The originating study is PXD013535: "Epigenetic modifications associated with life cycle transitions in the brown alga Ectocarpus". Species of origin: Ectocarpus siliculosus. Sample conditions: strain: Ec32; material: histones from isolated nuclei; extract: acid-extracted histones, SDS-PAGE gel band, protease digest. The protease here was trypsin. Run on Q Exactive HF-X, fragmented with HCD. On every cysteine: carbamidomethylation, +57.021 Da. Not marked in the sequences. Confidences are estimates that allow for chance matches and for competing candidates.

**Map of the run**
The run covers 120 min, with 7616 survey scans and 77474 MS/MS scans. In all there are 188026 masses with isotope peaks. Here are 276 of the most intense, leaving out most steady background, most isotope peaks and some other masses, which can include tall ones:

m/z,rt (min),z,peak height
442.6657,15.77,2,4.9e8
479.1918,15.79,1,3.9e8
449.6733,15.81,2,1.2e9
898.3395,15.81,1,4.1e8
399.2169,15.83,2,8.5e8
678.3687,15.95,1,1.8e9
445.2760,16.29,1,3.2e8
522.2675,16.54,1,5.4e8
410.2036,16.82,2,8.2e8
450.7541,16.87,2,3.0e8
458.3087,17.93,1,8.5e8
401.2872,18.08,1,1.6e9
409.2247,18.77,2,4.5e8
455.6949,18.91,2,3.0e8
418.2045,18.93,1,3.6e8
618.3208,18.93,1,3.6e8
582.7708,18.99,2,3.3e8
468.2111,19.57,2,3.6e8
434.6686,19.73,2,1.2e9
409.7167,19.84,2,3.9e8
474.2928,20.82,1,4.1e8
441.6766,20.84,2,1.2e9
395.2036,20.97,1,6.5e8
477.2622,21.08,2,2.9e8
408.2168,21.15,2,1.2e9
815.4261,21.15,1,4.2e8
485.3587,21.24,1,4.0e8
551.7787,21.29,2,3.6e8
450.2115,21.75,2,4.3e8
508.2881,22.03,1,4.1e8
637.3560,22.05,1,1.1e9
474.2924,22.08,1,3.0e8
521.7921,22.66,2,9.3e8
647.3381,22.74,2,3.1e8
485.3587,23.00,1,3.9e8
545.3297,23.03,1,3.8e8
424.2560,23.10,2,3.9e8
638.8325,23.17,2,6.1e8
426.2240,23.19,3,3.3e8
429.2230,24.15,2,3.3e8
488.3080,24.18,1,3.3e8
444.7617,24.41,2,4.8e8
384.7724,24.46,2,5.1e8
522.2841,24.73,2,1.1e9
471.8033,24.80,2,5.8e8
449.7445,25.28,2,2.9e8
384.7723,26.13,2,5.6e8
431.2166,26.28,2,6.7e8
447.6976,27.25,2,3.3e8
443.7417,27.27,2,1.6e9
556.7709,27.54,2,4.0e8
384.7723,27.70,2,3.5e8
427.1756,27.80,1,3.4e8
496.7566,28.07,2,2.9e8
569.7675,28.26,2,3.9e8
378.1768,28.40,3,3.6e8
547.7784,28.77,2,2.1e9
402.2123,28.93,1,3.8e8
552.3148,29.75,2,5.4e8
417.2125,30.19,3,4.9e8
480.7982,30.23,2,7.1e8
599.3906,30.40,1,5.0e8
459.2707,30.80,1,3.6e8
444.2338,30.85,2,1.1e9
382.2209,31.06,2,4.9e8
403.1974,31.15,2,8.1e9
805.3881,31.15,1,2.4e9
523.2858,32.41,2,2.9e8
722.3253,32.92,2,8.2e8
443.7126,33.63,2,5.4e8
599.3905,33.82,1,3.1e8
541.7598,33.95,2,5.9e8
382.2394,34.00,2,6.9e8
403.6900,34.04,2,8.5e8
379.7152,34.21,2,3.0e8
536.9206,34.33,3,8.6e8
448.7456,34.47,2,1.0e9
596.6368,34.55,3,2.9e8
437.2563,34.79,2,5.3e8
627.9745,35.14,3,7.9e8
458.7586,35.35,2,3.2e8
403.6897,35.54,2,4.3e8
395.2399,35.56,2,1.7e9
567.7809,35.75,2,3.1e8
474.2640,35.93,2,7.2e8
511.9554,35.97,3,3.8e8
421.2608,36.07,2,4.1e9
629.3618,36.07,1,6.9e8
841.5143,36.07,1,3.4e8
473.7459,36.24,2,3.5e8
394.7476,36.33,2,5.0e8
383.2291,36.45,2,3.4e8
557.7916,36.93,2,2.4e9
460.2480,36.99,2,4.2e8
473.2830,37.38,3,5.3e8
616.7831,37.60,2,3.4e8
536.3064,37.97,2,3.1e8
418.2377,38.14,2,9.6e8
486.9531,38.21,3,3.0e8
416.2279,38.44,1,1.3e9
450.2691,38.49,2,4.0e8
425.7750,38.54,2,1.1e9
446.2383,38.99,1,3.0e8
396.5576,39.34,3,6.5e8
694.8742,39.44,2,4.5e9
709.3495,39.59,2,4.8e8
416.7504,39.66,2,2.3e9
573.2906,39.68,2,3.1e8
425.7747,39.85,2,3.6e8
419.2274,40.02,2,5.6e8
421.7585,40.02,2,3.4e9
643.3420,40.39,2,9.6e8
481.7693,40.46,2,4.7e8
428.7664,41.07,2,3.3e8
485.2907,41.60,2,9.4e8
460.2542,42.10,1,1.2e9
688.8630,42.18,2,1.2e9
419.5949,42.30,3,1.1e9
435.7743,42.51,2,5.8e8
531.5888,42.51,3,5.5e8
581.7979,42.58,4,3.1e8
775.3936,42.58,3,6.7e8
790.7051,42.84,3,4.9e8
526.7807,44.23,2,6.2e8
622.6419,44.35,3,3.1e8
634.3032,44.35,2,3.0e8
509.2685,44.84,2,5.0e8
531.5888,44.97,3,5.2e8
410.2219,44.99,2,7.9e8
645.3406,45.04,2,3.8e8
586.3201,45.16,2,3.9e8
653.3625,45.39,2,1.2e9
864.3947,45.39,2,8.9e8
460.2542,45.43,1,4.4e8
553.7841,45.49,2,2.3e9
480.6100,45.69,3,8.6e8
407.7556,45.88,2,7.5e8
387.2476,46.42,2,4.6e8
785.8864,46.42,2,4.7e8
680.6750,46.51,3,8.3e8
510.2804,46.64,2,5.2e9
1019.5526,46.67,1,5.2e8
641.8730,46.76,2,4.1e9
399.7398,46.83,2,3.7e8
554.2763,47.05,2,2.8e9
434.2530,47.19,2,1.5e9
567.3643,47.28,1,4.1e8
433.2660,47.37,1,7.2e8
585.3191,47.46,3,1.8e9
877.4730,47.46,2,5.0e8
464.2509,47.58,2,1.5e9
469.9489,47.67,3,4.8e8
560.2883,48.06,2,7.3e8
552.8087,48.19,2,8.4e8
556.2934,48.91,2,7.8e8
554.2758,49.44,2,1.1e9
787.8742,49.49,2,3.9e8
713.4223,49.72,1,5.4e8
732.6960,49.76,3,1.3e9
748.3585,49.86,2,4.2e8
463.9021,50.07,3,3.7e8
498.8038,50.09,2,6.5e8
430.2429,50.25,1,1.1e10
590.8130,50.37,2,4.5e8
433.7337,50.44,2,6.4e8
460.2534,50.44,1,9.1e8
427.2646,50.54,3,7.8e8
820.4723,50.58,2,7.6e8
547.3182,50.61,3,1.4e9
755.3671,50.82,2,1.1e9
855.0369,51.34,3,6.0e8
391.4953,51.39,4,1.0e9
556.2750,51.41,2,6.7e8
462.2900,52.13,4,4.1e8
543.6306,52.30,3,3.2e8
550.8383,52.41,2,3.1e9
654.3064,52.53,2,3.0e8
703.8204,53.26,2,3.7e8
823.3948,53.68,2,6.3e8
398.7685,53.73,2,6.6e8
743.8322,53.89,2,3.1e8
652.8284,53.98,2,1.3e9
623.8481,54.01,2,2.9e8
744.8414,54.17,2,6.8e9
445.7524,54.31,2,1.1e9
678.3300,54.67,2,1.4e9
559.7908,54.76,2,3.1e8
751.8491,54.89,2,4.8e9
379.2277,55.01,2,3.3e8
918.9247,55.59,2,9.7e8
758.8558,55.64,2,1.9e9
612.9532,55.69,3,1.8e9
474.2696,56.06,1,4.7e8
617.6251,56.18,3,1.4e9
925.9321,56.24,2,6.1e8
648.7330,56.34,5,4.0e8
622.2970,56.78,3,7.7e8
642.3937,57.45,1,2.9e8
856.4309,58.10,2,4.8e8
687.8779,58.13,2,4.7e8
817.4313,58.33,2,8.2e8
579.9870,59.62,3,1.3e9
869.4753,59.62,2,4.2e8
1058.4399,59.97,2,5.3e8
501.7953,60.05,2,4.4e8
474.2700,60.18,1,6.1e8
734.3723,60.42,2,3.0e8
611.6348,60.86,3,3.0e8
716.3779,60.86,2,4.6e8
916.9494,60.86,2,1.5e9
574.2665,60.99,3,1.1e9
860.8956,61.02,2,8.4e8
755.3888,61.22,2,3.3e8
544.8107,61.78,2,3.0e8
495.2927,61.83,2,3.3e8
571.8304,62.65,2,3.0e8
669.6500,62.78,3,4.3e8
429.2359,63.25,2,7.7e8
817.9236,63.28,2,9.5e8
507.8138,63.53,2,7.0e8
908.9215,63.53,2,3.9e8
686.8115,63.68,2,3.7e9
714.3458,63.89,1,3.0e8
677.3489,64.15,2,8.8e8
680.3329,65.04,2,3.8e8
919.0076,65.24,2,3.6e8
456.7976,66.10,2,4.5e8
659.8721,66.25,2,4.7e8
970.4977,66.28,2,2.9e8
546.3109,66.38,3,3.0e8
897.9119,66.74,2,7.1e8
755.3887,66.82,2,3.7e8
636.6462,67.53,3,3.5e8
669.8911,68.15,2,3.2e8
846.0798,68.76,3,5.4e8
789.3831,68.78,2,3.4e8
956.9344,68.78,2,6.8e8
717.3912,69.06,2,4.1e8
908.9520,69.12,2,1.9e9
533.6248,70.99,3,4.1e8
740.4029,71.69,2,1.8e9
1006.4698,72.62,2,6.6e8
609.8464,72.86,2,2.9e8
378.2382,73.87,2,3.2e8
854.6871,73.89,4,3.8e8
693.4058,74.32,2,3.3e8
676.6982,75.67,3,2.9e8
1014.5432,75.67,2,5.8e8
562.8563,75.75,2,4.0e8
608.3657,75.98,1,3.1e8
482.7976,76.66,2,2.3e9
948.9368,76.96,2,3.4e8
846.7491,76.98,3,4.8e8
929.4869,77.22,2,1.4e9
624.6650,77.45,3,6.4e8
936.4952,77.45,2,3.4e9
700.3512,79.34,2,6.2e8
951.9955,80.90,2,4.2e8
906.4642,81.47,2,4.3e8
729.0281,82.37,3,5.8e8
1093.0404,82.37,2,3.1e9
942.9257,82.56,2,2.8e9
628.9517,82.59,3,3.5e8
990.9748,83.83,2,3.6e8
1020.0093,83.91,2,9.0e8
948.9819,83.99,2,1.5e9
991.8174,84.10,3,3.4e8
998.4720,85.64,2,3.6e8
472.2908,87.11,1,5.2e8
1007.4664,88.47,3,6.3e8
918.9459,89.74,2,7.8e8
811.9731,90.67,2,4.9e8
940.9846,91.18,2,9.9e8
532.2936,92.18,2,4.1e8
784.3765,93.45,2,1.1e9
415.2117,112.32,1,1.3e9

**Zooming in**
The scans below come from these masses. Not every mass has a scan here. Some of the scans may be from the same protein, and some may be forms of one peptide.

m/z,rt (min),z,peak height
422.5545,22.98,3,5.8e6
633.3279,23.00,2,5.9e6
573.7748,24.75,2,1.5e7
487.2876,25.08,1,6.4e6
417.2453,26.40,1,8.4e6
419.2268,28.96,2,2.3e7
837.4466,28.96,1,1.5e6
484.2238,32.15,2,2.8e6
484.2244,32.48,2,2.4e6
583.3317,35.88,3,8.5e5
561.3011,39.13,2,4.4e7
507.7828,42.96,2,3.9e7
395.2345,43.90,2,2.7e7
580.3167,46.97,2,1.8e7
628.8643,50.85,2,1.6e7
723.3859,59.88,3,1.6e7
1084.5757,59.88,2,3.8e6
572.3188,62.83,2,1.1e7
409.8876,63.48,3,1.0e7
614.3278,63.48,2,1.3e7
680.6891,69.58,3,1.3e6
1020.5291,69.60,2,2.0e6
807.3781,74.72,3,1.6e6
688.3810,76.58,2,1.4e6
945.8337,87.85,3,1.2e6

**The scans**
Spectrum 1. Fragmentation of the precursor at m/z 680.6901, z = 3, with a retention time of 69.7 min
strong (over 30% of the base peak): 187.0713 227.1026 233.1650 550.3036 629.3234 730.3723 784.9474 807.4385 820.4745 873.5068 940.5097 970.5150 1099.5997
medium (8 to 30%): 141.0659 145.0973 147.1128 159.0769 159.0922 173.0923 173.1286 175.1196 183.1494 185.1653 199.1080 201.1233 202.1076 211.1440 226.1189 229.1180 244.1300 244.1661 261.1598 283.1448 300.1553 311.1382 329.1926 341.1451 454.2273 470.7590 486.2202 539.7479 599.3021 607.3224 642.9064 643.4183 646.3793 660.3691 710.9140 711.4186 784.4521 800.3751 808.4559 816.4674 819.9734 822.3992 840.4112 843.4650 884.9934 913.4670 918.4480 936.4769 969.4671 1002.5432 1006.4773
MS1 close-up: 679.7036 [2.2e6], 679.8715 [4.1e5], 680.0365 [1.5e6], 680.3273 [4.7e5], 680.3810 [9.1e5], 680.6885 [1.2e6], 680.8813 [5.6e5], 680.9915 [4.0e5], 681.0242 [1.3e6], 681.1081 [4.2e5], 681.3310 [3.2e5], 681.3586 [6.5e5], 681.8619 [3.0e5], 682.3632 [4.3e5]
Assignments:
147.1128 → y1
629.3234 → y5
730.3723 → y6
843.4650 → y7
940.5097 → y8
470.7590 → y8^2
187.0713 → b2
300.1553 → b3
486.2202 → b5
599.3021 → b6
159.0769 → a2
Leading candidate: GEIDAIVTTAEPLTPQQEK
Estimated probability: 99%
Also possible: none in contention
Source protein: ATP synthase O subunit, mitochondrial (Esi_0136_0068, D7FJT6)
Likely interfering peptide: FIPENISGEILK (2+), giving b2 261.1598, y6 646.3793, y8 873.5068, y9 1002.5432, y10 1099.5997

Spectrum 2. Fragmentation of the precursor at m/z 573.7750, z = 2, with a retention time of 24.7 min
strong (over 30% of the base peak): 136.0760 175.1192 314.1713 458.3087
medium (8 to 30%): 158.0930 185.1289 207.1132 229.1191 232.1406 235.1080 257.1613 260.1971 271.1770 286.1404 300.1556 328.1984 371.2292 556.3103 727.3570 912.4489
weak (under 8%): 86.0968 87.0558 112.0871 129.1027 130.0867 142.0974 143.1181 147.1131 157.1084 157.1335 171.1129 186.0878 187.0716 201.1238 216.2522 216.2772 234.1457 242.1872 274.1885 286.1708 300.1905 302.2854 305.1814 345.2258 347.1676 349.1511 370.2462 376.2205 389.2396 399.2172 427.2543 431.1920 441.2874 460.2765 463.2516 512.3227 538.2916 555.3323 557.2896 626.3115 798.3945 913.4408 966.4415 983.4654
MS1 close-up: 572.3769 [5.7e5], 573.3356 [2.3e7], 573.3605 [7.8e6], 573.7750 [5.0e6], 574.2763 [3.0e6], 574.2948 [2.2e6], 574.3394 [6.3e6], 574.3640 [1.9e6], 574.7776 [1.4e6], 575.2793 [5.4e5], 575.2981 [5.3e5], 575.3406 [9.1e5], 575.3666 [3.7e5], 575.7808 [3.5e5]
Assignments:
147.1131 → y1
234.1457 → y2
305.1814 → y3
376.2205 → y4
463.2516 → y5
626.3115 → y6
727.3570 → y7
798.3945 → y8
912.4489 → y9
983.4654 → y10
235.1080 → b2
349.1511 → b3
129.1027 → y1-18
130.0867 → y1-17
966.4415 → y10-17
207.1132 → a2
87.0558 → imm N
136.0760 → imm Y
Leading candidate: YANATYSAASK
Estimated probability: 99%
Also possible: none in contention
Source protein: ATP synthase O subunit, mitochondrial (Esi_0136_0068, D7FJT6)

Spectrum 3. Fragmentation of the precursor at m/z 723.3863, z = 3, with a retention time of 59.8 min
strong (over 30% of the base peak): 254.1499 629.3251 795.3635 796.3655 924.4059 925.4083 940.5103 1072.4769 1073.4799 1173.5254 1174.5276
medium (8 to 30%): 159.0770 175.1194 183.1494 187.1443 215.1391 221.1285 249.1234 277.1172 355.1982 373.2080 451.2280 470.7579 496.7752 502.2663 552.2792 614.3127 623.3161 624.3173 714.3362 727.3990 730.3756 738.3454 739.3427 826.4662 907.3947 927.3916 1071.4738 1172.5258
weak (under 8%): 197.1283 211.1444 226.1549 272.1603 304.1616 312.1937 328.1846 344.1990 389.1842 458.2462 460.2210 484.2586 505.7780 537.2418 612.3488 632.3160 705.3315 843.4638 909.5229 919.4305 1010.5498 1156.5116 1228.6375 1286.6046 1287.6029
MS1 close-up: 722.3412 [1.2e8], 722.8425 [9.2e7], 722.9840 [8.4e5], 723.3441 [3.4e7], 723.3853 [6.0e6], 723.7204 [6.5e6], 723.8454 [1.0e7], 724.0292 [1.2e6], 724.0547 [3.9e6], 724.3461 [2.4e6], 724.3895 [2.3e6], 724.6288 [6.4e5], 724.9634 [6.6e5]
Against scan 1, the neutral mass is about 128.09 Da heavier. Shared peaks include scan 1's y5, y6, y7, y8 and y8^2. Shifted by that mass: scan 1's b5 to 614.3127 (b6 here), b6 to 727.3990 (b7 here).
Assignments:
629.3251 → y5
730.3756 → y6
843.4638 → y7
940.5103 → y8
470.7579 → y8^2
614.3127 → b6
727.3990 → b7
826.4662 → b8
1228.6375 → b12
355.1982 → b7-18^2
1010.5498 → b10-18
505.7780 → b10-18^2
Leading candidate: KGEIDAIVTTAEPLTPQQEK
Estimated probability: 90%
Also possible: none in contention
Source protein: ATP synthase O subunit, mitochondrial (Esi_0136_0068, D7FJT6)
Likely interfering peptide: GTLTFEGDATFER (2+), giving b2 159.0770, y1 175.1194, b3 272.1603, y2 304.1616, b4 373.2080, y3 451.2280, y4 552.2792, y5 623.3161, y6 738.3454, y7 795.3635, y8 924.4059, y9 1071.4738, y10 1172.5258

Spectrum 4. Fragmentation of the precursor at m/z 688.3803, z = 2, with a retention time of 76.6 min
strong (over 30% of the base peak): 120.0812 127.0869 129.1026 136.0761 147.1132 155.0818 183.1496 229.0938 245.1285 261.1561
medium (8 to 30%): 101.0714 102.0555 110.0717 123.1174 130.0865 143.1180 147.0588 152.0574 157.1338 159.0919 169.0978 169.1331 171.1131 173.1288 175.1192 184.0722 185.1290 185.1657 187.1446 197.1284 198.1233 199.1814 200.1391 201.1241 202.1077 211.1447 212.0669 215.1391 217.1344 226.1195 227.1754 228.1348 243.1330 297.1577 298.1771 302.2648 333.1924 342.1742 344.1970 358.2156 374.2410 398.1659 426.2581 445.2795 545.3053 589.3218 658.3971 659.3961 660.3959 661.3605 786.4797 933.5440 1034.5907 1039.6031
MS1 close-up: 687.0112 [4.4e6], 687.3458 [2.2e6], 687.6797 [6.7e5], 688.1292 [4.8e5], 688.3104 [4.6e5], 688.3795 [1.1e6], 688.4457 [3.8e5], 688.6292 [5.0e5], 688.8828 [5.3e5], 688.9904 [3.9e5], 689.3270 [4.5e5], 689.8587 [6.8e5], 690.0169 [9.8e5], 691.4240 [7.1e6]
Assignments:
147.1132 → y1
261.1561 → y2
374.2410 → y3
445.2795 → y4
786.4797 → y7
933.5440 → y8
1034.5907 → y9
229.0938 → b2
342.1742 → b3
129.1026 → y1-18
130.0865 → y1-17
212.0669 → b2-17
120.0812 → imm F
Leading candidate: NNITFDLIAINK
Estimated probability: 99%
Also possible: none in contention
Source protein: Uncharacterized protein (Esi_0076_0027, D8LSP3)

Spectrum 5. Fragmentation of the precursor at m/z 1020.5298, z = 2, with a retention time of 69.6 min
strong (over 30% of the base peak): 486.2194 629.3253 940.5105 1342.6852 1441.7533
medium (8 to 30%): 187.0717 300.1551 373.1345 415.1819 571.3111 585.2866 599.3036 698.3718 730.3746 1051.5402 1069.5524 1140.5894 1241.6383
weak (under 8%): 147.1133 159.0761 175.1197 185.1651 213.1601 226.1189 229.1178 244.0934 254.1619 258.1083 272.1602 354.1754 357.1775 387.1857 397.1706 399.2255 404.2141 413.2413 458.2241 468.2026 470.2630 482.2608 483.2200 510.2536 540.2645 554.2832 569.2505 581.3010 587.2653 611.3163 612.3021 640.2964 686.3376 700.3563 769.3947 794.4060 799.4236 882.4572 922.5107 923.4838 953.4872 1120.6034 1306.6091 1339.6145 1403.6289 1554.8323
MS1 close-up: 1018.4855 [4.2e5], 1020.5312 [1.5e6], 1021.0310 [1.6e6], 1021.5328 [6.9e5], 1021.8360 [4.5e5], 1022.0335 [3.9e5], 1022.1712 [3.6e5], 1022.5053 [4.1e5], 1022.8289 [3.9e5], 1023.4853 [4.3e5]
Same neutral mass as scan 1, at another charge and at about the same time. The peaks in common include scan 1's b2, b3, b5, b6, y1, y5, y6 and y8.
Assignments:
147.1133 → y1
404.2141 → y3
629.3253 → y5
730.3746 → y6
940.5105 → y8
1069.5524 → y9
1140.5894 → y10
1241.6383 → y11
1342.6852 → y12
1441.7533 → y13
1554.8323 → y14
187.0717 → b2
300.1551 → b3
415.1819 → b4
486.2194 → b5
599.3036 → b6
698.3718 → b7
799.4236 → b8
387.1857 → y3-17
611.3163 → y5-18
612.3021 → y5-17
923.4838 → y8-17
1051.5402 → y9-18
397.1706 → b4-18
882.4572 → b9-18
953.4872 → b10-18
159.0761 → a2
272.1602 → a3
458.2241 → a5
571.3111 → a6
185.1651 → int(IV-28)
213.1601 → int(IV)
226.1189 → int(PQ)
229.1178 → int(ID)
258.1083 → int(QE)
354.1754 → int(PQQ)
399.2255 → int(DAIV)
413.2413 → int(IDAI)
483.2200 → int(PQQE)
Leading candidate: GEIDAIVTTAEPLTPQQEK
Estimated probability: 99%
Also possible: none in contention
Source protein: ATP synthase O subunit, mitochondrial (Esi_0136_0068, D7FJT6)

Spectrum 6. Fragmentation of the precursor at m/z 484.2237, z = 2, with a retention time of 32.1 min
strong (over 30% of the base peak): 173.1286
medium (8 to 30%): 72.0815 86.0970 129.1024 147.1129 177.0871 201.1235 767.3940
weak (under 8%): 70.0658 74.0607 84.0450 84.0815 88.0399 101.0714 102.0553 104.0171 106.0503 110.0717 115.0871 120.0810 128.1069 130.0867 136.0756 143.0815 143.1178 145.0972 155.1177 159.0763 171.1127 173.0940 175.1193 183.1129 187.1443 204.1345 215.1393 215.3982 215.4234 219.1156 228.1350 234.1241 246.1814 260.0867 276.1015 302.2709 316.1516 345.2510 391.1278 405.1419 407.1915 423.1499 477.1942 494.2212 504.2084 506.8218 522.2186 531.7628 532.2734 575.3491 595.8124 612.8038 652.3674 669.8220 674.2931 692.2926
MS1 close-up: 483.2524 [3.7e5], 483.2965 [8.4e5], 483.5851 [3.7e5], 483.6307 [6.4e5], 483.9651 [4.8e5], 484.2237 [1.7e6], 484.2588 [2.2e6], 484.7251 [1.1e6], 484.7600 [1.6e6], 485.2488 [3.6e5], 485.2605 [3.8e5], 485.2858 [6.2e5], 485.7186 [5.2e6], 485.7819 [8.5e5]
Assignments:
106.0503 → y1
177.0871 → y2
215.1393 → b2
692.2926 → b6
88.0399 → y1-18
159.0763 → y2-18
674.2931 → b6-18
74.0607 → a1
187.1443 → a2
72.0815 → imm V
84.0450 → imm Q-17
86.0970 → imm L/I
101.0714 → imm Q
Leading candidate: TLM[+15.9949]QDSVAS
Estimated probability: 65%
Also possible: none in contention
Source protein: ATP synthase O subunit, mitochondrial (Esi_0136_0068, D7FJT6), if the peptide is right
Likely interfering peptide: TVDGSYVVK (2+), giving y1 147.1129, b2 201.1235, y2 246.1814, b3 316.1516, y3 345.2510, y6 652.3674, y7 767.3940

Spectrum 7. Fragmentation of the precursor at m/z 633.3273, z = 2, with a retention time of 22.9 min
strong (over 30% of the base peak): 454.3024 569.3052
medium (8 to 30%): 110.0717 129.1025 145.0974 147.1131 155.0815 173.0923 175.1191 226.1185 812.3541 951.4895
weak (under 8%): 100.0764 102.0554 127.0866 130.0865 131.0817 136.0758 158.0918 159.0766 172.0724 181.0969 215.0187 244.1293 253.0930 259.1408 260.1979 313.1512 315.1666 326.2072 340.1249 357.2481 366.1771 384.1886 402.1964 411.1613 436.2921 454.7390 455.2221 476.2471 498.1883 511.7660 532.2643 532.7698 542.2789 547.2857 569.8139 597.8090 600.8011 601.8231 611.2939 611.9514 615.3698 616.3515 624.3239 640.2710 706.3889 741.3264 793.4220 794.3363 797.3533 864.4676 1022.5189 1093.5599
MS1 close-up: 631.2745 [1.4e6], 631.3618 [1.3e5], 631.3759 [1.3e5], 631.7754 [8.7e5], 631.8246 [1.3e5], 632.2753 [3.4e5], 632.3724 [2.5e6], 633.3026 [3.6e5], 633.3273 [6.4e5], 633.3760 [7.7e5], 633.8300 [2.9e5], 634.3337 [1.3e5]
Assignments:
147.1131 → y1
260.1979 → y2
357.2481 → y3
454.3024 → y4
706.3889 → y6
793.4220 → y7
951.4895 → y9
476.2471 → y9^2
1022.5189 → y10
511.7660 → y10^2
1093.5599 → y11
547.2857 → y11^2
597.8090 → y12^2
173.0923 → b2
244.1293 → b3
315.1666 → b4
402.1964 → b5
812.3541 → b9
129.1025 → y1-18
130.0865 → y1-17
436.2921 → y4-18
155.0815 → b2-18
226.1185 → b3-18
384.1886 → b5-18
455.2221 → b6-18
794.3363 → b9-18
145.0974 → a2
624.3239 → precursor-18^2
131.0817 → int(AS-28)
159.0766 → int(AS)
253.0930 → int(HD)
340.1249 → int(SHD)
411.1613 → int(ASHD)
110.0717 → imm H
Leading candidate: ATAASASHDPPLK
Estimated probability: 99%
Also possible: none in contention
Source protein: ATP synthase O subunit, mitochondrial (Esi_0136_0068, D7FJT6)

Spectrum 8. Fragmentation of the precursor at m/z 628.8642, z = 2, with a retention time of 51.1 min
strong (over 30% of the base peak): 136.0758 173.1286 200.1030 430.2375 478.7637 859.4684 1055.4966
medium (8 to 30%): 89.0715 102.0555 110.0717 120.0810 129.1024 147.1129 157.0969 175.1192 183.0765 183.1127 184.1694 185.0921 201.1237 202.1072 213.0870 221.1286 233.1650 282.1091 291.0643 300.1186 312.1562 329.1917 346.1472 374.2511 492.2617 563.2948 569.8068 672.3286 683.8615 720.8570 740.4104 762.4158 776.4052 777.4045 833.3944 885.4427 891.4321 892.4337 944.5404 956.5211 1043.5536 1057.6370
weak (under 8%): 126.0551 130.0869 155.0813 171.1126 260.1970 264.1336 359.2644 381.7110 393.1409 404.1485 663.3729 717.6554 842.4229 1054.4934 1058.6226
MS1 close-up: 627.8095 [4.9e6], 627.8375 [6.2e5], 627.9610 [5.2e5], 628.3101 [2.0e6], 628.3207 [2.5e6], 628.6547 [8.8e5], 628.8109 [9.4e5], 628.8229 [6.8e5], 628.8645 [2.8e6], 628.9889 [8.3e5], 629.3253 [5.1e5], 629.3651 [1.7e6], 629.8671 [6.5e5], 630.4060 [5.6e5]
Assignments:
147.1129 → y1
260.1970 → y2
359.2644 → y3
944.5404 → y9
200.1030 → b2
129.1024 → y1-18
130.0869 → y1-17
183.0765 → b2-17
102.0555 → imm E
Leading candidate: AQIGANETIVLK
Estimated probability: 90%
Also possible: none in contention
Source protein: ATP synthase O subunit, mitochondrial (Esi_0136_0068, D7FJT6)
Likely interfering peptide: SIYDNVAYGPR (2+), giving y1 175.1192, b2 201.1237, y3 329.1917, y5 563.2948, y7 776.4052, y8 891.4321, y9 1054.4934

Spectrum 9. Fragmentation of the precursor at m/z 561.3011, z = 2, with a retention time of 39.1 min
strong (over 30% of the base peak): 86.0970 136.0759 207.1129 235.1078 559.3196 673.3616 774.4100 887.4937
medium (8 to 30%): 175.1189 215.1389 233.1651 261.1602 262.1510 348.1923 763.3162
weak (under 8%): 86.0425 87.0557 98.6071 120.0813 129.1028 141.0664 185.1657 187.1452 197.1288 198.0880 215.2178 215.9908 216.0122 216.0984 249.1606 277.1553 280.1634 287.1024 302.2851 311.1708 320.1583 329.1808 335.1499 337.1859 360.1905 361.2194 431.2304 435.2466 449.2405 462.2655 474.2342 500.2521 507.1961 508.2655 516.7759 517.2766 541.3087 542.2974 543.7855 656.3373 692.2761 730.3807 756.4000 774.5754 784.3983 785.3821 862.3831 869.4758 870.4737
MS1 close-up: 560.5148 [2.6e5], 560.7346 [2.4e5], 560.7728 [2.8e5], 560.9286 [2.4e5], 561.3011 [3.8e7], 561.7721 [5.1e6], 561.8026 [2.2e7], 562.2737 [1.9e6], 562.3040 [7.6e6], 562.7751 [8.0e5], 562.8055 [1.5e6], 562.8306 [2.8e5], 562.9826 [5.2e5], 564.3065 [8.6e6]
Assignments:
175.1189 → y1
262.1510 → y2
361.2194 → y3
462.2655 → y4
559.3196 → y5
280.1634 → y5^2
673.3616 → y6
337.1859 → y6^2
774.4100 → y7
887.4937 → y8
235.1078 → b2
348.1923 → b3
449.2405 → b4
541.3087 → y5-18
542.2974 → y5-17
656.3373 → y6-17
756.4000 → y7-18
869.4758 → y8-18
870.4737 → y8-17
435.2466 → y8-18^2
516.7759 → y9-18^2
431.2304 → b4-18
207.1129 → a2
187.1452 → int(LT-28)
197.1288 → int(LT-18)
198.0880 → int(TN-18)
215.1389 → int(LT)
216.0984 → int(TN)
249.1606 → int(YL-28)
277.1553 → int(YL)
311.1708 → int(LTN-18)
329.1808 → int(LTN)
86.0970 → imm L/I
87.0557 → imm N
136.0759 → imm Y
517.2766 → y9-18^2 M+1
Leading candidate: AYLTNPTVSR
Estimated probability: 99%
Also possible: none in contention
Source protein: ATP synthase O subunit, mitochondrial (Esi_0136_0068, D7FJT6)
Likely interfering peptide: LFVANAGDCR (2+), giving b2 261.1602, y2 335.1499, y4 507.1961, y6 692.2761, y7 763.3162, y8 862.3831

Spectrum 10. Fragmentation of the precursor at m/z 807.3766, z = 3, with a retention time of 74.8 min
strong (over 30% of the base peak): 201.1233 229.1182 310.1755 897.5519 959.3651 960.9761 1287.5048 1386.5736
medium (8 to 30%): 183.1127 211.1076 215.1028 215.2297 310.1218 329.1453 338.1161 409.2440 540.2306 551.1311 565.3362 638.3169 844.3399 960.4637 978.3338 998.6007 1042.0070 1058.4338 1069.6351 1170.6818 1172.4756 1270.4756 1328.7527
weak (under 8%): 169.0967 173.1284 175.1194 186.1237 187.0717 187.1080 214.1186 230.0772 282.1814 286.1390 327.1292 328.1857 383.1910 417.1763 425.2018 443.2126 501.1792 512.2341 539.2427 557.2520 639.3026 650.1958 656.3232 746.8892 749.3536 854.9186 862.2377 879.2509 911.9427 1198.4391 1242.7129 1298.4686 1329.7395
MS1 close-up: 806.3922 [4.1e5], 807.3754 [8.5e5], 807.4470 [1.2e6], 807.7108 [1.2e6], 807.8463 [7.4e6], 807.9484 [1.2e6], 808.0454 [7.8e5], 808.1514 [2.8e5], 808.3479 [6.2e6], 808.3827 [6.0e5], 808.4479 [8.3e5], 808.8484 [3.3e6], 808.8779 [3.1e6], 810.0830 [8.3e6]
Assignments: no ion series assigned
Leading candidate: unknown

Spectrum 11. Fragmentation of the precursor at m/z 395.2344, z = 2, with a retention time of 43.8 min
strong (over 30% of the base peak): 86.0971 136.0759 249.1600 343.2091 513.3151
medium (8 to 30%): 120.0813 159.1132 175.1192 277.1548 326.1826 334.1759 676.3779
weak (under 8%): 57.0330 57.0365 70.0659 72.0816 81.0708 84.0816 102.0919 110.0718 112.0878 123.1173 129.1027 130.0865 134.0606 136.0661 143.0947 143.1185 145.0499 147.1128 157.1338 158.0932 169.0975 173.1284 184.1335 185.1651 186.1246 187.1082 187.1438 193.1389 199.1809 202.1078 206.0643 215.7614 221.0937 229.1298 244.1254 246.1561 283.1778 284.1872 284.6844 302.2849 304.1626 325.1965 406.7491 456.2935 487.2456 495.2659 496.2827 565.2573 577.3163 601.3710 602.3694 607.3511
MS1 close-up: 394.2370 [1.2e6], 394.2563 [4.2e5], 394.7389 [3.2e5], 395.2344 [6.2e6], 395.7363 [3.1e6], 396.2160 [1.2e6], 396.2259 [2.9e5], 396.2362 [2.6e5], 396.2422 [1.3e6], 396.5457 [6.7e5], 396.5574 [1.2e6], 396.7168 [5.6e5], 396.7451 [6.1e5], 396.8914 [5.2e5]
Assignments:
175.1192 → y1
246.1561 → y2
343.2091 → y3
456.2935 → y4
513.3151 → y5
676.3779 → y6
277.1548 → b2
334.1759 → b3
158.0932 → y1-17
229.1298 → y2-17
325.1965 → y3-18
326.1826 → y3-17
496.2827 → y5-17
249.1600 → a2
169.0975 → int(PA)
221.0937 → int(YG)
70.0659 → imm P
86.0971 → imm L/I
112.0878 → imm R-17
136.0759 → imm Y
Leading candidate: LYGIPAR
Estimated probability: 99%
Also possible: none in contention
Source protein: ATP synthase O subunit, mitochondrial (Esi_0136_0068, D7FJT6)

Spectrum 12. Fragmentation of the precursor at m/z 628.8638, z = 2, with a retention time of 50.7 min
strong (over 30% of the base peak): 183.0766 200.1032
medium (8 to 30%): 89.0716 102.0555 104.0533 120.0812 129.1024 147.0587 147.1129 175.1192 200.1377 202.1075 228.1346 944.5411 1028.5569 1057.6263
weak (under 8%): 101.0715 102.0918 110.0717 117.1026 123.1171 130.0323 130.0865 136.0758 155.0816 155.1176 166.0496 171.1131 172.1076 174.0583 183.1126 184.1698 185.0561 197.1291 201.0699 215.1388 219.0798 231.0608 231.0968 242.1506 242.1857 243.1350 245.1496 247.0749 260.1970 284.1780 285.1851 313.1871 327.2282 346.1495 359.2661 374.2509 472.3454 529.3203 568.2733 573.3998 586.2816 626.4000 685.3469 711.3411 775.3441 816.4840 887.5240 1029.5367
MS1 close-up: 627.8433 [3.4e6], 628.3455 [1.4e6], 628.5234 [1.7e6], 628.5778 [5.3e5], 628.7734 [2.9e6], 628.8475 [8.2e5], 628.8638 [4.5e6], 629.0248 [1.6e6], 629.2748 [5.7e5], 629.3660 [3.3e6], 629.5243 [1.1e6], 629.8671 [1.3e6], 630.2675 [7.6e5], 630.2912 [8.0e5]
The same precursor as scan 8 and at about the same time. The peaks in common include that scan's b2, y1, y2, y3 and y9.
Assignments:
147.1129 → y1
260.1970 → y2
359.2661 → y3
472.3454 → y4
573.3998 → y5
816.4840 → y7
887.5240 → y8
944.5411 → y9
1057.6263 → y10
529.3203 → y10^2
200.1032 → b2
313.1871 → b3
129.1024 → y1-18
130.0865 → y1-17
242.1857 → y2-18
183.0766 → b2-17
172.1076 → a2
171.1131 → int(IG)
197.1291 → int(TI-18)
215.1388 → int(TI)
231.0968 → int(ET)
242.1506 → int(QI)
101.0715 → imm Q
102.0555 → imm E
Leading candidate: AQIGANETIVLK
Estimated probability: 99%
Also possible: none in contention
Source protein: ATP synthase O subunit, mitochondrial (Esi_0136_0068, D7FJT6)

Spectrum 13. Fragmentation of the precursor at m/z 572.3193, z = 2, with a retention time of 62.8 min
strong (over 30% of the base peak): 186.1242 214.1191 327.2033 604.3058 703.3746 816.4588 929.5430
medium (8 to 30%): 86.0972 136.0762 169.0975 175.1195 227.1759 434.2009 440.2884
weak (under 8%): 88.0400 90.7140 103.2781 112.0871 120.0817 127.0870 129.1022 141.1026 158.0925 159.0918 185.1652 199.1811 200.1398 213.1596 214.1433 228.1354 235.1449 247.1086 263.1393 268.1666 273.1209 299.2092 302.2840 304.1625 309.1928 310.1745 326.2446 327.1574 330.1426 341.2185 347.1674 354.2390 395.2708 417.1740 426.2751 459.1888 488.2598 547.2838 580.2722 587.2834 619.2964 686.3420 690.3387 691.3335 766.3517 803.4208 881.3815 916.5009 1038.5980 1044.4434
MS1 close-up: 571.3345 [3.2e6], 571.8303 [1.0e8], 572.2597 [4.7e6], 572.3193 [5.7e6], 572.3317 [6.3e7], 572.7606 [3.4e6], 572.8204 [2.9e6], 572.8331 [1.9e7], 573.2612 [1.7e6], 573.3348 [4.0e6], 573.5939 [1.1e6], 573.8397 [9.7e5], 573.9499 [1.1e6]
Assignments:
175.1195 → y1
488.2598 → y5
619.2964 → y6
690.3387 → y7
803.4208 → y8
916.5009 → y9
228.1354 → b2
341.2185 → b3
158.0925 → y1-17
200.1398 → a2
86.0972 → imm L/I
112.0871 → imm R-17
Leading candidate: NLLLAMAGNAR
Estimated probability: 90%
Also possible: none in contention
Source protein: ATP synthase O subunit, mitochondrial (Esi_0136_0068, D7FJT6)
Likely interfering peptide: NVLLVGLSGDR (2+), giving b2 214.1191, b3 327.2033, y3 347.1674, y4 434.2009, b4 440.2884, y5 547.2838, y6 604.3058, y7 703.3746, y8 816.4588, y9 929.5430

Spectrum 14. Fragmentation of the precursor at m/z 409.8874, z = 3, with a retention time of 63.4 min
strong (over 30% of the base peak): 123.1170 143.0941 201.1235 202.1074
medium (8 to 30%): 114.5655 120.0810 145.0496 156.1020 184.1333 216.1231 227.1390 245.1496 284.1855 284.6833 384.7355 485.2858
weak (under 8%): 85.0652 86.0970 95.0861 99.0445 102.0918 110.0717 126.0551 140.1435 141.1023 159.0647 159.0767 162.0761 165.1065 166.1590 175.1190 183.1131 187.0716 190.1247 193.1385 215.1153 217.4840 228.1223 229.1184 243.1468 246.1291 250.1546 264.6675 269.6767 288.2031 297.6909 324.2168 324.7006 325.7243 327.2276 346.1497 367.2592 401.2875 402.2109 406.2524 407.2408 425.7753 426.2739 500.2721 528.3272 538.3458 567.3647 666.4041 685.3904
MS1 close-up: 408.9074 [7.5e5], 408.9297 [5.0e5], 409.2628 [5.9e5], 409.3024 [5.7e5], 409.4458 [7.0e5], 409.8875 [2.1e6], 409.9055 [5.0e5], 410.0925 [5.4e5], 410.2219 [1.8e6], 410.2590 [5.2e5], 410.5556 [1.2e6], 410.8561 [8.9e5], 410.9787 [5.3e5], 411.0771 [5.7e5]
Assignments:
175.1190 → y1
288.2031 → y2
401.2875 → y3
538.3458 → y4
269.6767 → y4^2
666.4041 → y5
407.2408 → y6^2
500.2721 → y8^2
229.1184 → b2
201.1235 → a2
86.0970 → imm L/I
110.0717 → imm H
120.0810 → imm F
Leading candidate: DLDAFQHIIR
Estimated probability: 90%
Also possible: none in contention
Source protein: ATP synthase O subunit, mitochondrial (Esi_0136_0068, D7FJT6)

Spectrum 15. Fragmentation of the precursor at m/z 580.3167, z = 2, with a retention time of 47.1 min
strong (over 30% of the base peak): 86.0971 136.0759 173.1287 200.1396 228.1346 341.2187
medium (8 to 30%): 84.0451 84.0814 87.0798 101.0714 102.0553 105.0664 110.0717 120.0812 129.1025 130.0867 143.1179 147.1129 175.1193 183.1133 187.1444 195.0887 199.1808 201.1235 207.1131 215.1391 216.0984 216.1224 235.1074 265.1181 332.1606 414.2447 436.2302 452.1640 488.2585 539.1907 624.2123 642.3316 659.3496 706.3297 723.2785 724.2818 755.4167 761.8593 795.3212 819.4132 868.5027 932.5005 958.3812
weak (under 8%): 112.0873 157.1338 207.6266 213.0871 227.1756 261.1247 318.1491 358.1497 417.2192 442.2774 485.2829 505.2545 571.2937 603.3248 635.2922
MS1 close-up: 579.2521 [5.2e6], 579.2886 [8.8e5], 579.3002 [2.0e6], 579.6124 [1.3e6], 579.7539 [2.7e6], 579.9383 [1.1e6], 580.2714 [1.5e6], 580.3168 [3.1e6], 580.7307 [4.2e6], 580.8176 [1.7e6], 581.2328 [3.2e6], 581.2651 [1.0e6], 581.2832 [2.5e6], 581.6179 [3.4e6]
Against scan 13, this peptide measures about 15.99 Da heavier. Shared peaks include scan 13's b2, b3, y1 and y5. Shifted by that mass: scan 13's y6 to 635.2922, y7 to 706.3297, y8 to 819.4132, y9 to 932.5005.
Assignments:
175.1193 → y1
417.2192 → y4
488.2585 → y5
635.2922 → y6
318.1491 → y6^2
706.3297 → y7
819.4132 → y8
932.5005 → y9
228.1346 → b2
341.2187 → b3
571.2937 → y6-64
642.3316 → y7-64
755.4167 → y8-64
868.5027 → y9-64
200.1396 → a2
86.0971 → imm L/I
112.0873 → imm R-17
Leading candidate: NLLLAM[+15.9949]AGNAR
Estimated probability: 99%
Also possible: none in contention
Source protein: ATP synthase O subunit, mitochondrial (Esi_0136_0068, D7FJT6)

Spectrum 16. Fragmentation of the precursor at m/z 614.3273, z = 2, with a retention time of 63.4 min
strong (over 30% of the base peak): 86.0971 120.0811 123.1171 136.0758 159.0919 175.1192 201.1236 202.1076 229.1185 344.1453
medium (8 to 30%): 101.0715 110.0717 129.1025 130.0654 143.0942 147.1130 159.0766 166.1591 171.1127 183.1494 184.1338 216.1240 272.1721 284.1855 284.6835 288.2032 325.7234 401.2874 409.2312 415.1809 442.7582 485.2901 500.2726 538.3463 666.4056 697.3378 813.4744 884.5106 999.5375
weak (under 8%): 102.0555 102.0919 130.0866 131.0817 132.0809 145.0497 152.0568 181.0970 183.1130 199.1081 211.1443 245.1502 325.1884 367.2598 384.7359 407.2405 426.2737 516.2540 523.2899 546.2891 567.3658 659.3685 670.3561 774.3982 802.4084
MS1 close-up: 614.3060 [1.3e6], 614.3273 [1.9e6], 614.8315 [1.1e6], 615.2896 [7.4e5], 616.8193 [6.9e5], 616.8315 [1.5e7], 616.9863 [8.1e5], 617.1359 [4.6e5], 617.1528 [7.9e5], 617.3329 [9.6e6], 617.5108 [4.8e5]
Same neutral mass as scan 14, at another charge and at about the same time. Shared peaks include that scan's b2, y1, y2, y3, y4, y5, y6^2 and y8^2.
Assignments:
175.1192 → y1
288.2032 → y2
401.2874 → y3
538.3463 → y4
666.4056 → y5
813.4744 → y6
407.2405 → y6^2
884.5106 → y7
442.7582 → y7^2
999.5375 → y8
500.2726 → y8^2
229.1185 → b2
344.1453 → b3
415.1809 → b4
201.1236 → a2
86.0971 → imm L/I
101.0715 → imm Q
110.0717 → imm H
120.0811 → imm F
Leading candidate: DLDAFQHIIR
Estimated probability: 99%
Also possible: none in contention
Source protein: ATP synthase O subunit, mitochondrial (Esi_0136_0068, D7FJT6)

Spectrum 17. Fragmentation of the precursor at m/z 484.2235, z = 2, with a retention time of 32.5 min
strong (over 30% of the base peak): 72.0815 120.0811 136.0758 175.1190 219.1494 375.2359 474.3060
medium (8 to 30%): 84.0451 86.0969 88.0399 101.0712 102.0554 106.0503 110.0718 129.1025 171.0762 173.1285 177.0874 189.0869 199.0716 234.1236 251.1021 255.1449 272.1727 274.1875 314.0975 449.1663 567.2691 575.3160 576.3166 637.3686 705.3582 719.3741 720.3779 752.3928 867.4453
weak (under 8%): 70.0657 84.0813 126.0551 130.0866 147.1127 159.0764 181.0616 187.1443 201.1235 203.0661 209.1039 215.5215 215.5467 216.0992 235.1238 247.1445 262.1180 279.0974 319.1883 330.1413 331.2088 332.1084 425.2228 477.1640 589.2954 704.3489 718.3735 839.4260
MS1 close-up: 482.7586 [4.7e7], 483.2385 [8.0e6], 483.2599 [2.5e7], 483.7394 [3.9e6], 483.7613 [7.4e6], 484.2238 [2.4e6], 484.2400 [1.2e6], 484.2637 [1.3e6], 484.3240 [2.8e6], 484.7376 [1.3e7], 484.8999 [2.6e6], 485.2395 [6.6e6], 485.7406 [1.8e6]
Assignments: no ion series assigned
Leading candidate: no confident match
Some peaks fit a peptide that may have been co-isolated: ESDYVTVR (2+), giving y1 175.1190, y2 274.1875, b3 332.1084, y3 375.2359, y4 474.3060, y5 637.3686, y6 752.3928, y7 839.4260

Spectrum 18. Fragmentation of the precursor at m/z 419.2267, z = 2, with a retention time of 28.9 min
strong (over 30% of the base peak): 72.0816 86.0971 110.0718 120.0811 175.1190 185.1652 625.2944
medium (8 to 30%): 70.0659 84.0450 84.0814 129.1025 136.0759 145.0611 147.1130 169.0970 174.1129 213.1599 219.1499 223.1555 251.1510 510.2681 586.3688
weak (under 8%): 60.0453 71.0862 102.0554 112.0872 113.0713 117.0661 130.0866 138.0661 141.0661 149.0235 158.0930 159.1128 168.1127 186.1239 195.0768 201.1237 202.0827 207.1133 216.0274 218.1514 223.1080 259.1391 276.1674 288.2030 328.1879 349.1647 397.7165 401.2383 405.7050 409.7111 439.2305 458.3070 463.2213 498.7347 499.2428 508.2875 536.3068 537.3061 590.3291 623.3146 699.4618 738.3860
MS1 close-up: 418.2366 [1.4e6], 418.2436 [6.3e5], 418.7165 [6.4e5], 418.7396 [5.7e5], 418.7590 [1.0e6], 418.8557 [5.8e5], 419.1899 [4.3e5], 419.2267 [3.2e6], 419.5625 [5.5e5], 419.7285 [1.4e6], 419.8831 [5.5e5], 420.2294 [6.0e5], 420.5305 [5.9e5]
Assignments:
175.1190 → y1
276.1674 → y2
439.2305 → y3
510.2681 → y4
625.2944 → y5
738.3860 → y6
213.1599 → b2
328.1879 → b3
158.0930 → y1-17
259.1391 → y2-17
185.1652 → a2
463.2213 → int(IDAY)
72.0816 → imm V
86.0971 → imm L/I
112.0872 → imm R-17
136.0759 → imm Y
Leading candidate: VIDAYTR
Estimated probability: 99%
Also possible: none in contention
Source protein: ATP synthase O subunit, mitochondrial (Esi_0136_0068, D7FJT6)

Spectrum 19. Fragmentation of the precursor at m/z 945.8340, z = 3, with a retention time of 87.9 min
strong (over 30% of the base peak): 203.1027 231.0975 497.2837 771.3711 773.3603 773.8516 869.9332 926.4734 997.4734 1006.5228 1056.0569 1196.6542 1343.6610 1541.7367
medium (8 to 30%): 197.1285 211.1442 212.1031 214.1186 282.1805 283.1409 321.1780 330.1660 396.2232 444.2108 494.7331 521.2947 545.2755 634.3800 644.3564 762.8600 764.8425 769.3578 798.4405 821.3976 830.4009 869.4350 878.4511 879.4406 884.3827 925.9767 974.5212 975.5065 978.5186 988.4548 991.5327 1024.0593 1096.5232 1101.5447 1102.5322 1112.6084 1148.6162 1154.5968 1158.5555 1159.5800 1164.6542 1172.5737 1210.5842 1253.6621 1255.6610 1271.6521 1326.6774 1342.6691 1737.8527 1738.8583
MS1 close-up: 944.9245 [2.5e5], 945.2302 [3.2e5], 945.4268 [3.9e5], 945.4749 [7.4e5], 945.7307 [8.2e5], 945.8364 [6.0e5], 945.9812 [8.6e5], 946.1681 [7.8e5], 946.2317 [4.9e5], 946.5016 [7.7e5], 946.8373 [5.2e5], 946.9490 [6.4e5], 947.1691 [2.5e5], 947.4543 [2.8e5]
Assignments:
321.1780 → y3
521.2947 → y5
634.3800 → y6
1343.6610 → y12
1006.5228 → y19^2
1056.0569 → y20^2
1112.6084 → y21^2
1196.6542 → y23^2
1253.6621 → y24^2
231.0975 → b2
330.1660 → b3
444.2108 → b4
1101.5447 → b21^2
1154.5968 → y10-17
974.5212 → y19-64^2
1024.0593 → y20-64^2
1164.6542 → y23-64^2
203.1027 → a2
214.1186 → int(VGG)
282.1805 → int(PAL)
283.1409 → int(NPA)
396.2232 → int(NPAL)
Leading candidate: TEVNPALVGGLTVQIGDKFM[+15.9949]DLSISSK
Estimated probability: 90%
Also possible: none in contention
Source protein: ATP synthase O subunit, mitochondrial (Esi_0136_0068, D7FJT6)

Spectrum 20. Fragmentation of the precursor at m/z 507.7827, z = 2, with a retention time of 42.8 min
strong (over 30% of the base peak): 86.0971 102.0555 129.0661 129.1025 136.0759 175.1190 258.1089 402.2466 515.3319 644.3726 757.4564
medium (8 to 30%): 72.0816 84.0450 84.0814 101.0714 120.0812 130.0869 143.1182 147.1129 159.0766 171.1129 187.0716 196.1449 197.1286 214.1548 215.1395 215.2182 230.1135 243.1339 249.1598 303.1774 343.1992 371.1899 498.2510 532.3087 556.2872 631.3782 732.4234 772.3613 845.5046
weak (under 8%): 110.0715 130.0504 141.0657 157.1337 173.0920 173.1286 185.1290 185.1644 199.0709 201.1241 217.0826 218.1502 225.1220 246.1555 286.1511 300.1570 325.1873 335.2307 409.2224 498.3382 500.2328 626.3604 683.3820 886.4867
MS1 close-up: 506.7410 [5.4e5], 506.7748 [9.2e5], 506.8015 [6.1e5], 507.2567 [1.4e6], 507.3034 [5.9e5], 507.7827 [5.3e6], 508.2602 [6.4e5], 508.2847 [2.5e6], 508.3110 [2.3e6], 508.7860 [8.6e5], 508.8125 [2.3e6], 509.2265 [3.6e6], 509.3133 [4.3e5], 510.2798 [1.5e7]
Assignments:
175.1190 → y1
303.1774 → y2
402.2466 → y3
515.3319 → y4
644.3726 → y5
757.4564 → y6
129.0661 → b2
258.1089 → b3
371.1899 → b4
500.2328 → b5
286.1511 → y2-17
626.3604 → y5-18
101.0714 → a2
230.1135 → a3
343.1992 → a4
159.0766 → int(GE-28)
187.0716 → int(GE)
215.1395 → int(EL-28)
225.1220 → int(EL-18)
243.1339 → int(EL)
300.1570 → int(GEL)
72.0816 → imm V
84.0450 → imm E-18
86.0971 → imm L/I
102.0555 → imm E
Leading candidate: AGELEIVQR
Estimated probability: 99%
Also possible: none in contention
Source protein: ATP synthase O subunit, mitochondrial (Esi_0136_0068, D7FJT6)
Likely interfering peptide: VAITVTAAAAK (2+), giving y1 147.1129, b2 171.1129, y2 218.1502, y6 532.3087, y7 631.3782, y8 732.4234, y9 845.5046

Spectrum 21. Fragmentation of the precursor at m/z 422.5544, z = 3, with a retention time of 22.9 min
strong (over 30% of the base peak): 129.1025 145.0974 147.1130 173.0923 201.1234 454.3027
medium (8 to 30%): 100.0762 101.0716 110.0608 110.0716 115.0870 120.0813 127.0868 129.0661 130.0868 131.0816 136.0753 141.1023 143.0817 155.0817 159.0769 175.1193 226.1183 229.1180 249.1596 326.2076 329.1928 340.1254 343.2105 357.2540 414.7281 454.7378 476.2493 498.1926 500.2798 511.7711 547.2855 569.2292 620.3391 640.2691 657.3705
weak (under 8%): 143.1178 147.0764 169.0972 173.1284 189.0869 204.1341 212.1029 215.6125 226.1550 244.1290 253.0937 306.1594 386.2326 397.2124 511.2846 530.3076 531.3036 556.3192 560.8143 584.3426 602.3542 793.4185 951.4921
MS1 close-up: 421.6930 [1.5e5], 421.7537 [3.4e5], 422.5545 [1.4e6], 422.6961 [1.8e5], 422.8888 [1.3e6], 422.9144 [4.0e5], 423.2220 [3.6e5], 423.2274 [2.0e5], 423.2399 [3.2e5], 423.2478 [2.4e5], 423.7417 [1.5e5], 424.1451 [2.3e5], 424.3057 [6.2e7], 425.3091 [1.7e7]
The same neutral mass as scan 7, in a different charge state and at about the same time. Recurring here: that scan's y1, y3, y4, y7, y9, y9^2, y10^2 and y11^2.
Assignments:
147.1130 → y1
357.2540 → y3
454.3027 → y4
793.4185 → y7
397.2124 → y7^2
951.4921 → y9
476.2493 → y9^2
511.7711 → y10^2
547.2855 → y11^2
173.0923 → b2
244.1290 → b3
129.1025 → y1-18
130.0868 → y1-17
155.0817 → b2-18
226.1183 → b3-18
145.0974 → a2
115.0870 → int(AA-28)
131.0816 → int(AS-28)
143.0817 → int(AA)
159.0769 → int(AS)
253.0937 → int(HD)
340.1254 → int(SHD)
110.0716 → imm H
Leading candidate: ATAASASHDPPLK
Estimated probability: 99%
Also possible: none in contention
Source protein: ATP synthase O subunit, mitochondrial (Esi_0136_0068, D7FJT6)

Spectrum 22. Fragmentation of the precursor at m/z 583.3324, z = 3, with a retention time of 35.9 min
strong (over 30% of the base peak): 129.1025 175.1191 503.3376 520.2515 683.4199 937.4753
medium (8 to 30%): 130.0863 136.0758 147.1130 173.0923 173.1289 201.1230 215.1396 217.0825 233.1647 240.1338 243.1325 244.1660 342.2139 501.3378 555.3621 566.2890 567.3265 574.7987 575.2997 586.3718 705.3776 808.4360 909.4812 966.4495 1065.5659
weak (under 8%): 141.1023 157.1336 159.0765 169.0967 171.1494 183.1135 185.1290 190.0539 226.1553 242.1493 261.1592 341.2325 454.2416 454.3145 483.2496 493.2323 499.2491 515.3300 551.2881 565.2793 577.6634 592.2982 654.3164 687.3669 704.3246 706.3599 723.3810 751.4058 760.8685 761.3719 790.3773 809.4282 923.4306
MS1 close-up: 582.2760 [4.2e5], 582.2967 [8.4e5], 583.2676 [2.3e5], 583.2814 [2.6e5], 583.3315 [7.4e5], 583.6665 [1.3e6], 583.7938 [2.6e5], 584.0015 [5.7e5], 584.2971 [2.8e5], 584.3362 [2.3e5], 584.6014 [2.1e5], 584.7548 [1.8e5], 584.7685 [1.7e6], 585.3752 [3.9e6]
Assignments:
175.1191 → y1
515.3300 → y4
586.3718 → y5
683.4199 → y6
342.2139 → y6^2
454.2416 → b4
567.3265 → b5
751.4058 → b7
808.4360 → b8
937.4753 → b9
1065.5659 → b10
909.4812 → a9
499.2491 → int(PSGEK)
Leading candidate: RPEALPSGEKPALINR
Estimated probability: 99%
Also possible: none in contention
Source protein: Glycine transporter domain-containing protein (Esi_0129_0067, D8LE41)

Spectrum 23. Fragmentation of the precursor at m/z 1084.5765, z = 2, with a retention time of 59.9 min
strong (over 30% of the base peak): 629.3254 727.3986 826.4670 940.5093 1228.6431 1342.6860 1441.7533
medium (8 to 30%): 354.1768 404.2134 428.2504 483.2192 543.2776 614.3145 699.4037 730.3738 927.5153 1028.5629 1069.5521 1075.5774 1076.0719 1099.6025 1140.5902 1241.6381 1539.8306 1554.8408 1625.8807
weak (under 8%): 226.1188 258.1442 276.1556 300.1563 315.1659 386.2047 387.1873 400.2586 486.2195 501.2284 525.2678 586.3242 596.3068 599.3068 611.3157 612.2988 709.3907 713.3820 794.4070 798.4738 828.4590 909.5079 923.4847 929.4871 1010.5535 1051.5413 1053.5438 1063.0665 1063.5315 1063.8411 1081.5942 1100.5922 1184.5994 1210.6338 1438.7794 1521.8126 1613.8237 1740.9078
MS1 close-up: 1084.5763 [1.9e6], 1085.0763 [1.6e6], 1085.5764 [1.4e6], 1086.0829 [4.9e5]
Same neutral mass as scan 3, in a different charge state and at about the same time. Shared peaks include that scan's b6, b7, b8, b12, y5, y6 and y8.
Assignments:
276.1556 → y2
404.2134 → y3
629.3254 → y5
730.3738 → y6
940.5093 → y8
1069.5521 → y9
1140.5902 → y10
1241.6381 → y11
1342.6860 → y12
1441.7533 → y13
1554.8408 → y14
1625.8807 → y15
1740.9078 → y16
315.1659 → b3
428.2504 → b4
543.2776 → b5
614.3145 → b6
727.3986 → b7
826.4670 → b8
927.5153 → b9
1028.5629 → b10
1099.6025 → b11
1228.6431 → b12
1438.7794 → b14
1539.8306 → b15
258.1442 → y2-18
386.2047 → y3-18
387.1873 → y3-17
611.3157 → y5-18
612.2988 → y5-17
923.4847 → y8-17
1051.5413 → y9-18
525.2678 → b5-18
596.3068 → b6-18
709.3907 → b7-18
909.5079 → b9-18
1010.5535 → b10-18
1081.5942 → b11-18
1210.6338 → b12-18
1521.8126 → b15-18
400.2586 → a4
586.3242 → a6
699.4037 → a7
798.4738 → a8
1075.5774 → precursor-18^2
1076.0719 → precursor-17^2
226.1188 → int(PQ)
300.1563 → int(GEI)
354.1768 → int(PQQ)
483.2192 → int(PQQE)
Leading candidate: KGEIDAIVTTAEPLTPQQEK
Estimated probability: 99%
Also possible: none in contention
Source protein: ATP synthase O subunit, mitochondrial (Esi_0136_0068, D7FJT6)

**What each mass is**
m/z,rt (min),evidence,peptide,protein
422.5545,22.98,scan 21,ATAASASHDPPLK,"ATP synthase O subunit, mitochondrial (D7FJT6)"
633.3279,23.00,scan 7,ATAASASHDPPLK,"ATP synthase O subunit, mitochondrial (D7FJT6)"
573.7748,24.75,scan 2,YANATYSAASK,"ATP synthase O subunit, mitochondrial (D7FJT6)"
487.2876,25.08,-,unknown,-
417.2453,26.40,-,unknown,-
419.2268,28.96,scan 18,VIDAYTR,"ATP synthase O subunit, mitochondrial (D7FJT6)"
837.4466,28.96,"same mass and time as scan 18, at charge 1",VIDAYTR,"ATP synthase O subunit, mitochondrial (D7FJT6)"
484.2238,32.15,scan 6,TLM[+15.9949]QDSVAS (uncertain),"ATP synthase O subunit, mitochondrial (D7FJT6), if the peptide is right"
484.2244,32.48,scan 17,unknown,-
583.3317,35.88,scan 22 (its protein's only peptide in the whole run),RPEALPSGEKPALINR,Glycine transporter domain-containing protein (D8LE41) (rests on one peptide)
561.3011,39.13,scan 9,AYLTNPTVSR,"ATP synthase O subunit, mitochondrial (D7FJT6)"
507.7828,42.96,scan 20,AGELEIVQR,"ATP synthase O subunit, mitochondrial (D7FJT6)"
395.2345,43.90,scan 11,LYGIPAR,"ATP synthase O subunit, mitochondrial (D7FJT6)"
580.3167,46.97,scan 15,NLLLAM[+15.9949]AGNAR,"ATP synthase O subunit, mitochondrial (D7FJT6)"
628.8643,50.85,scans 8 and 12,AQIGANETIVLK,"ATP synthase O subunit, mitochondrial (D7FJT6)"
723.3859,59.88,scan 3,KGEIDAIVTTAEPLTPQQEK,"ATP synthase O subunit, mitochondrial (D7FJT6)"
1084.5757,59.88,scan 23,KGEIDAIVTTAEPLTPQQEK,"ATP synthase O subunit, mitochondrial (D7FJT6)"
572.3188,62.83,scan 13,NLLLAMAGNAR,"ATP synthase O subunit, mitochondrial (D7FJT6)"
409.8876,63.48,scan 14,DLDAFQHIIR,"ATP synthase O subunit, mitochondrial (D7FJT6)"
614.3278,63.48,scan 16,DLDAFQHIIR,"ATP synthase O subunit, mitochondrial (D7FJT6)"
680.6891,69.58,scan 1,GEIDAIVTTAEPLTPQQEK,"ATP synthase O subunit, mitochondrial (D7FJT6)"
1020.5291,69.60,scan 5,GEIDAIVTTAEPLTPQQEK,"ATP synthase O subunit, mitochondrial (D7FJT6)"
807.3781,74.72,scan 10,unknown,-
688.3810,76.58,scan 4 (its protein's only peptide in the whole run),NNITFDLIAINK,Uncharacterized protein (D8LSP3) (rests on one peptide)
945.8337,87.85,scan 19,TEVNPALVGGLTVQIGDKFM[+15.9949]DLSISSK,"ATP synthase O subunit, mitochondrial (D7FJT6)"

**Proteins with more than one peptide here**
- Scans 1, 2, 3, 5, 7, 8, 9, 11, 12, 13, 14, 15, 16, 18, 19, 20, 21 and 23: 12 peptides of ATP synthase O subunit, mitochondrial (Esi_0136_0068, D7FJT6). These scans cover residues 113-162, 169-178, 201-211, 218-224, 230-249 and 257-295 of its 309 residues. Scan 6 may belong here too.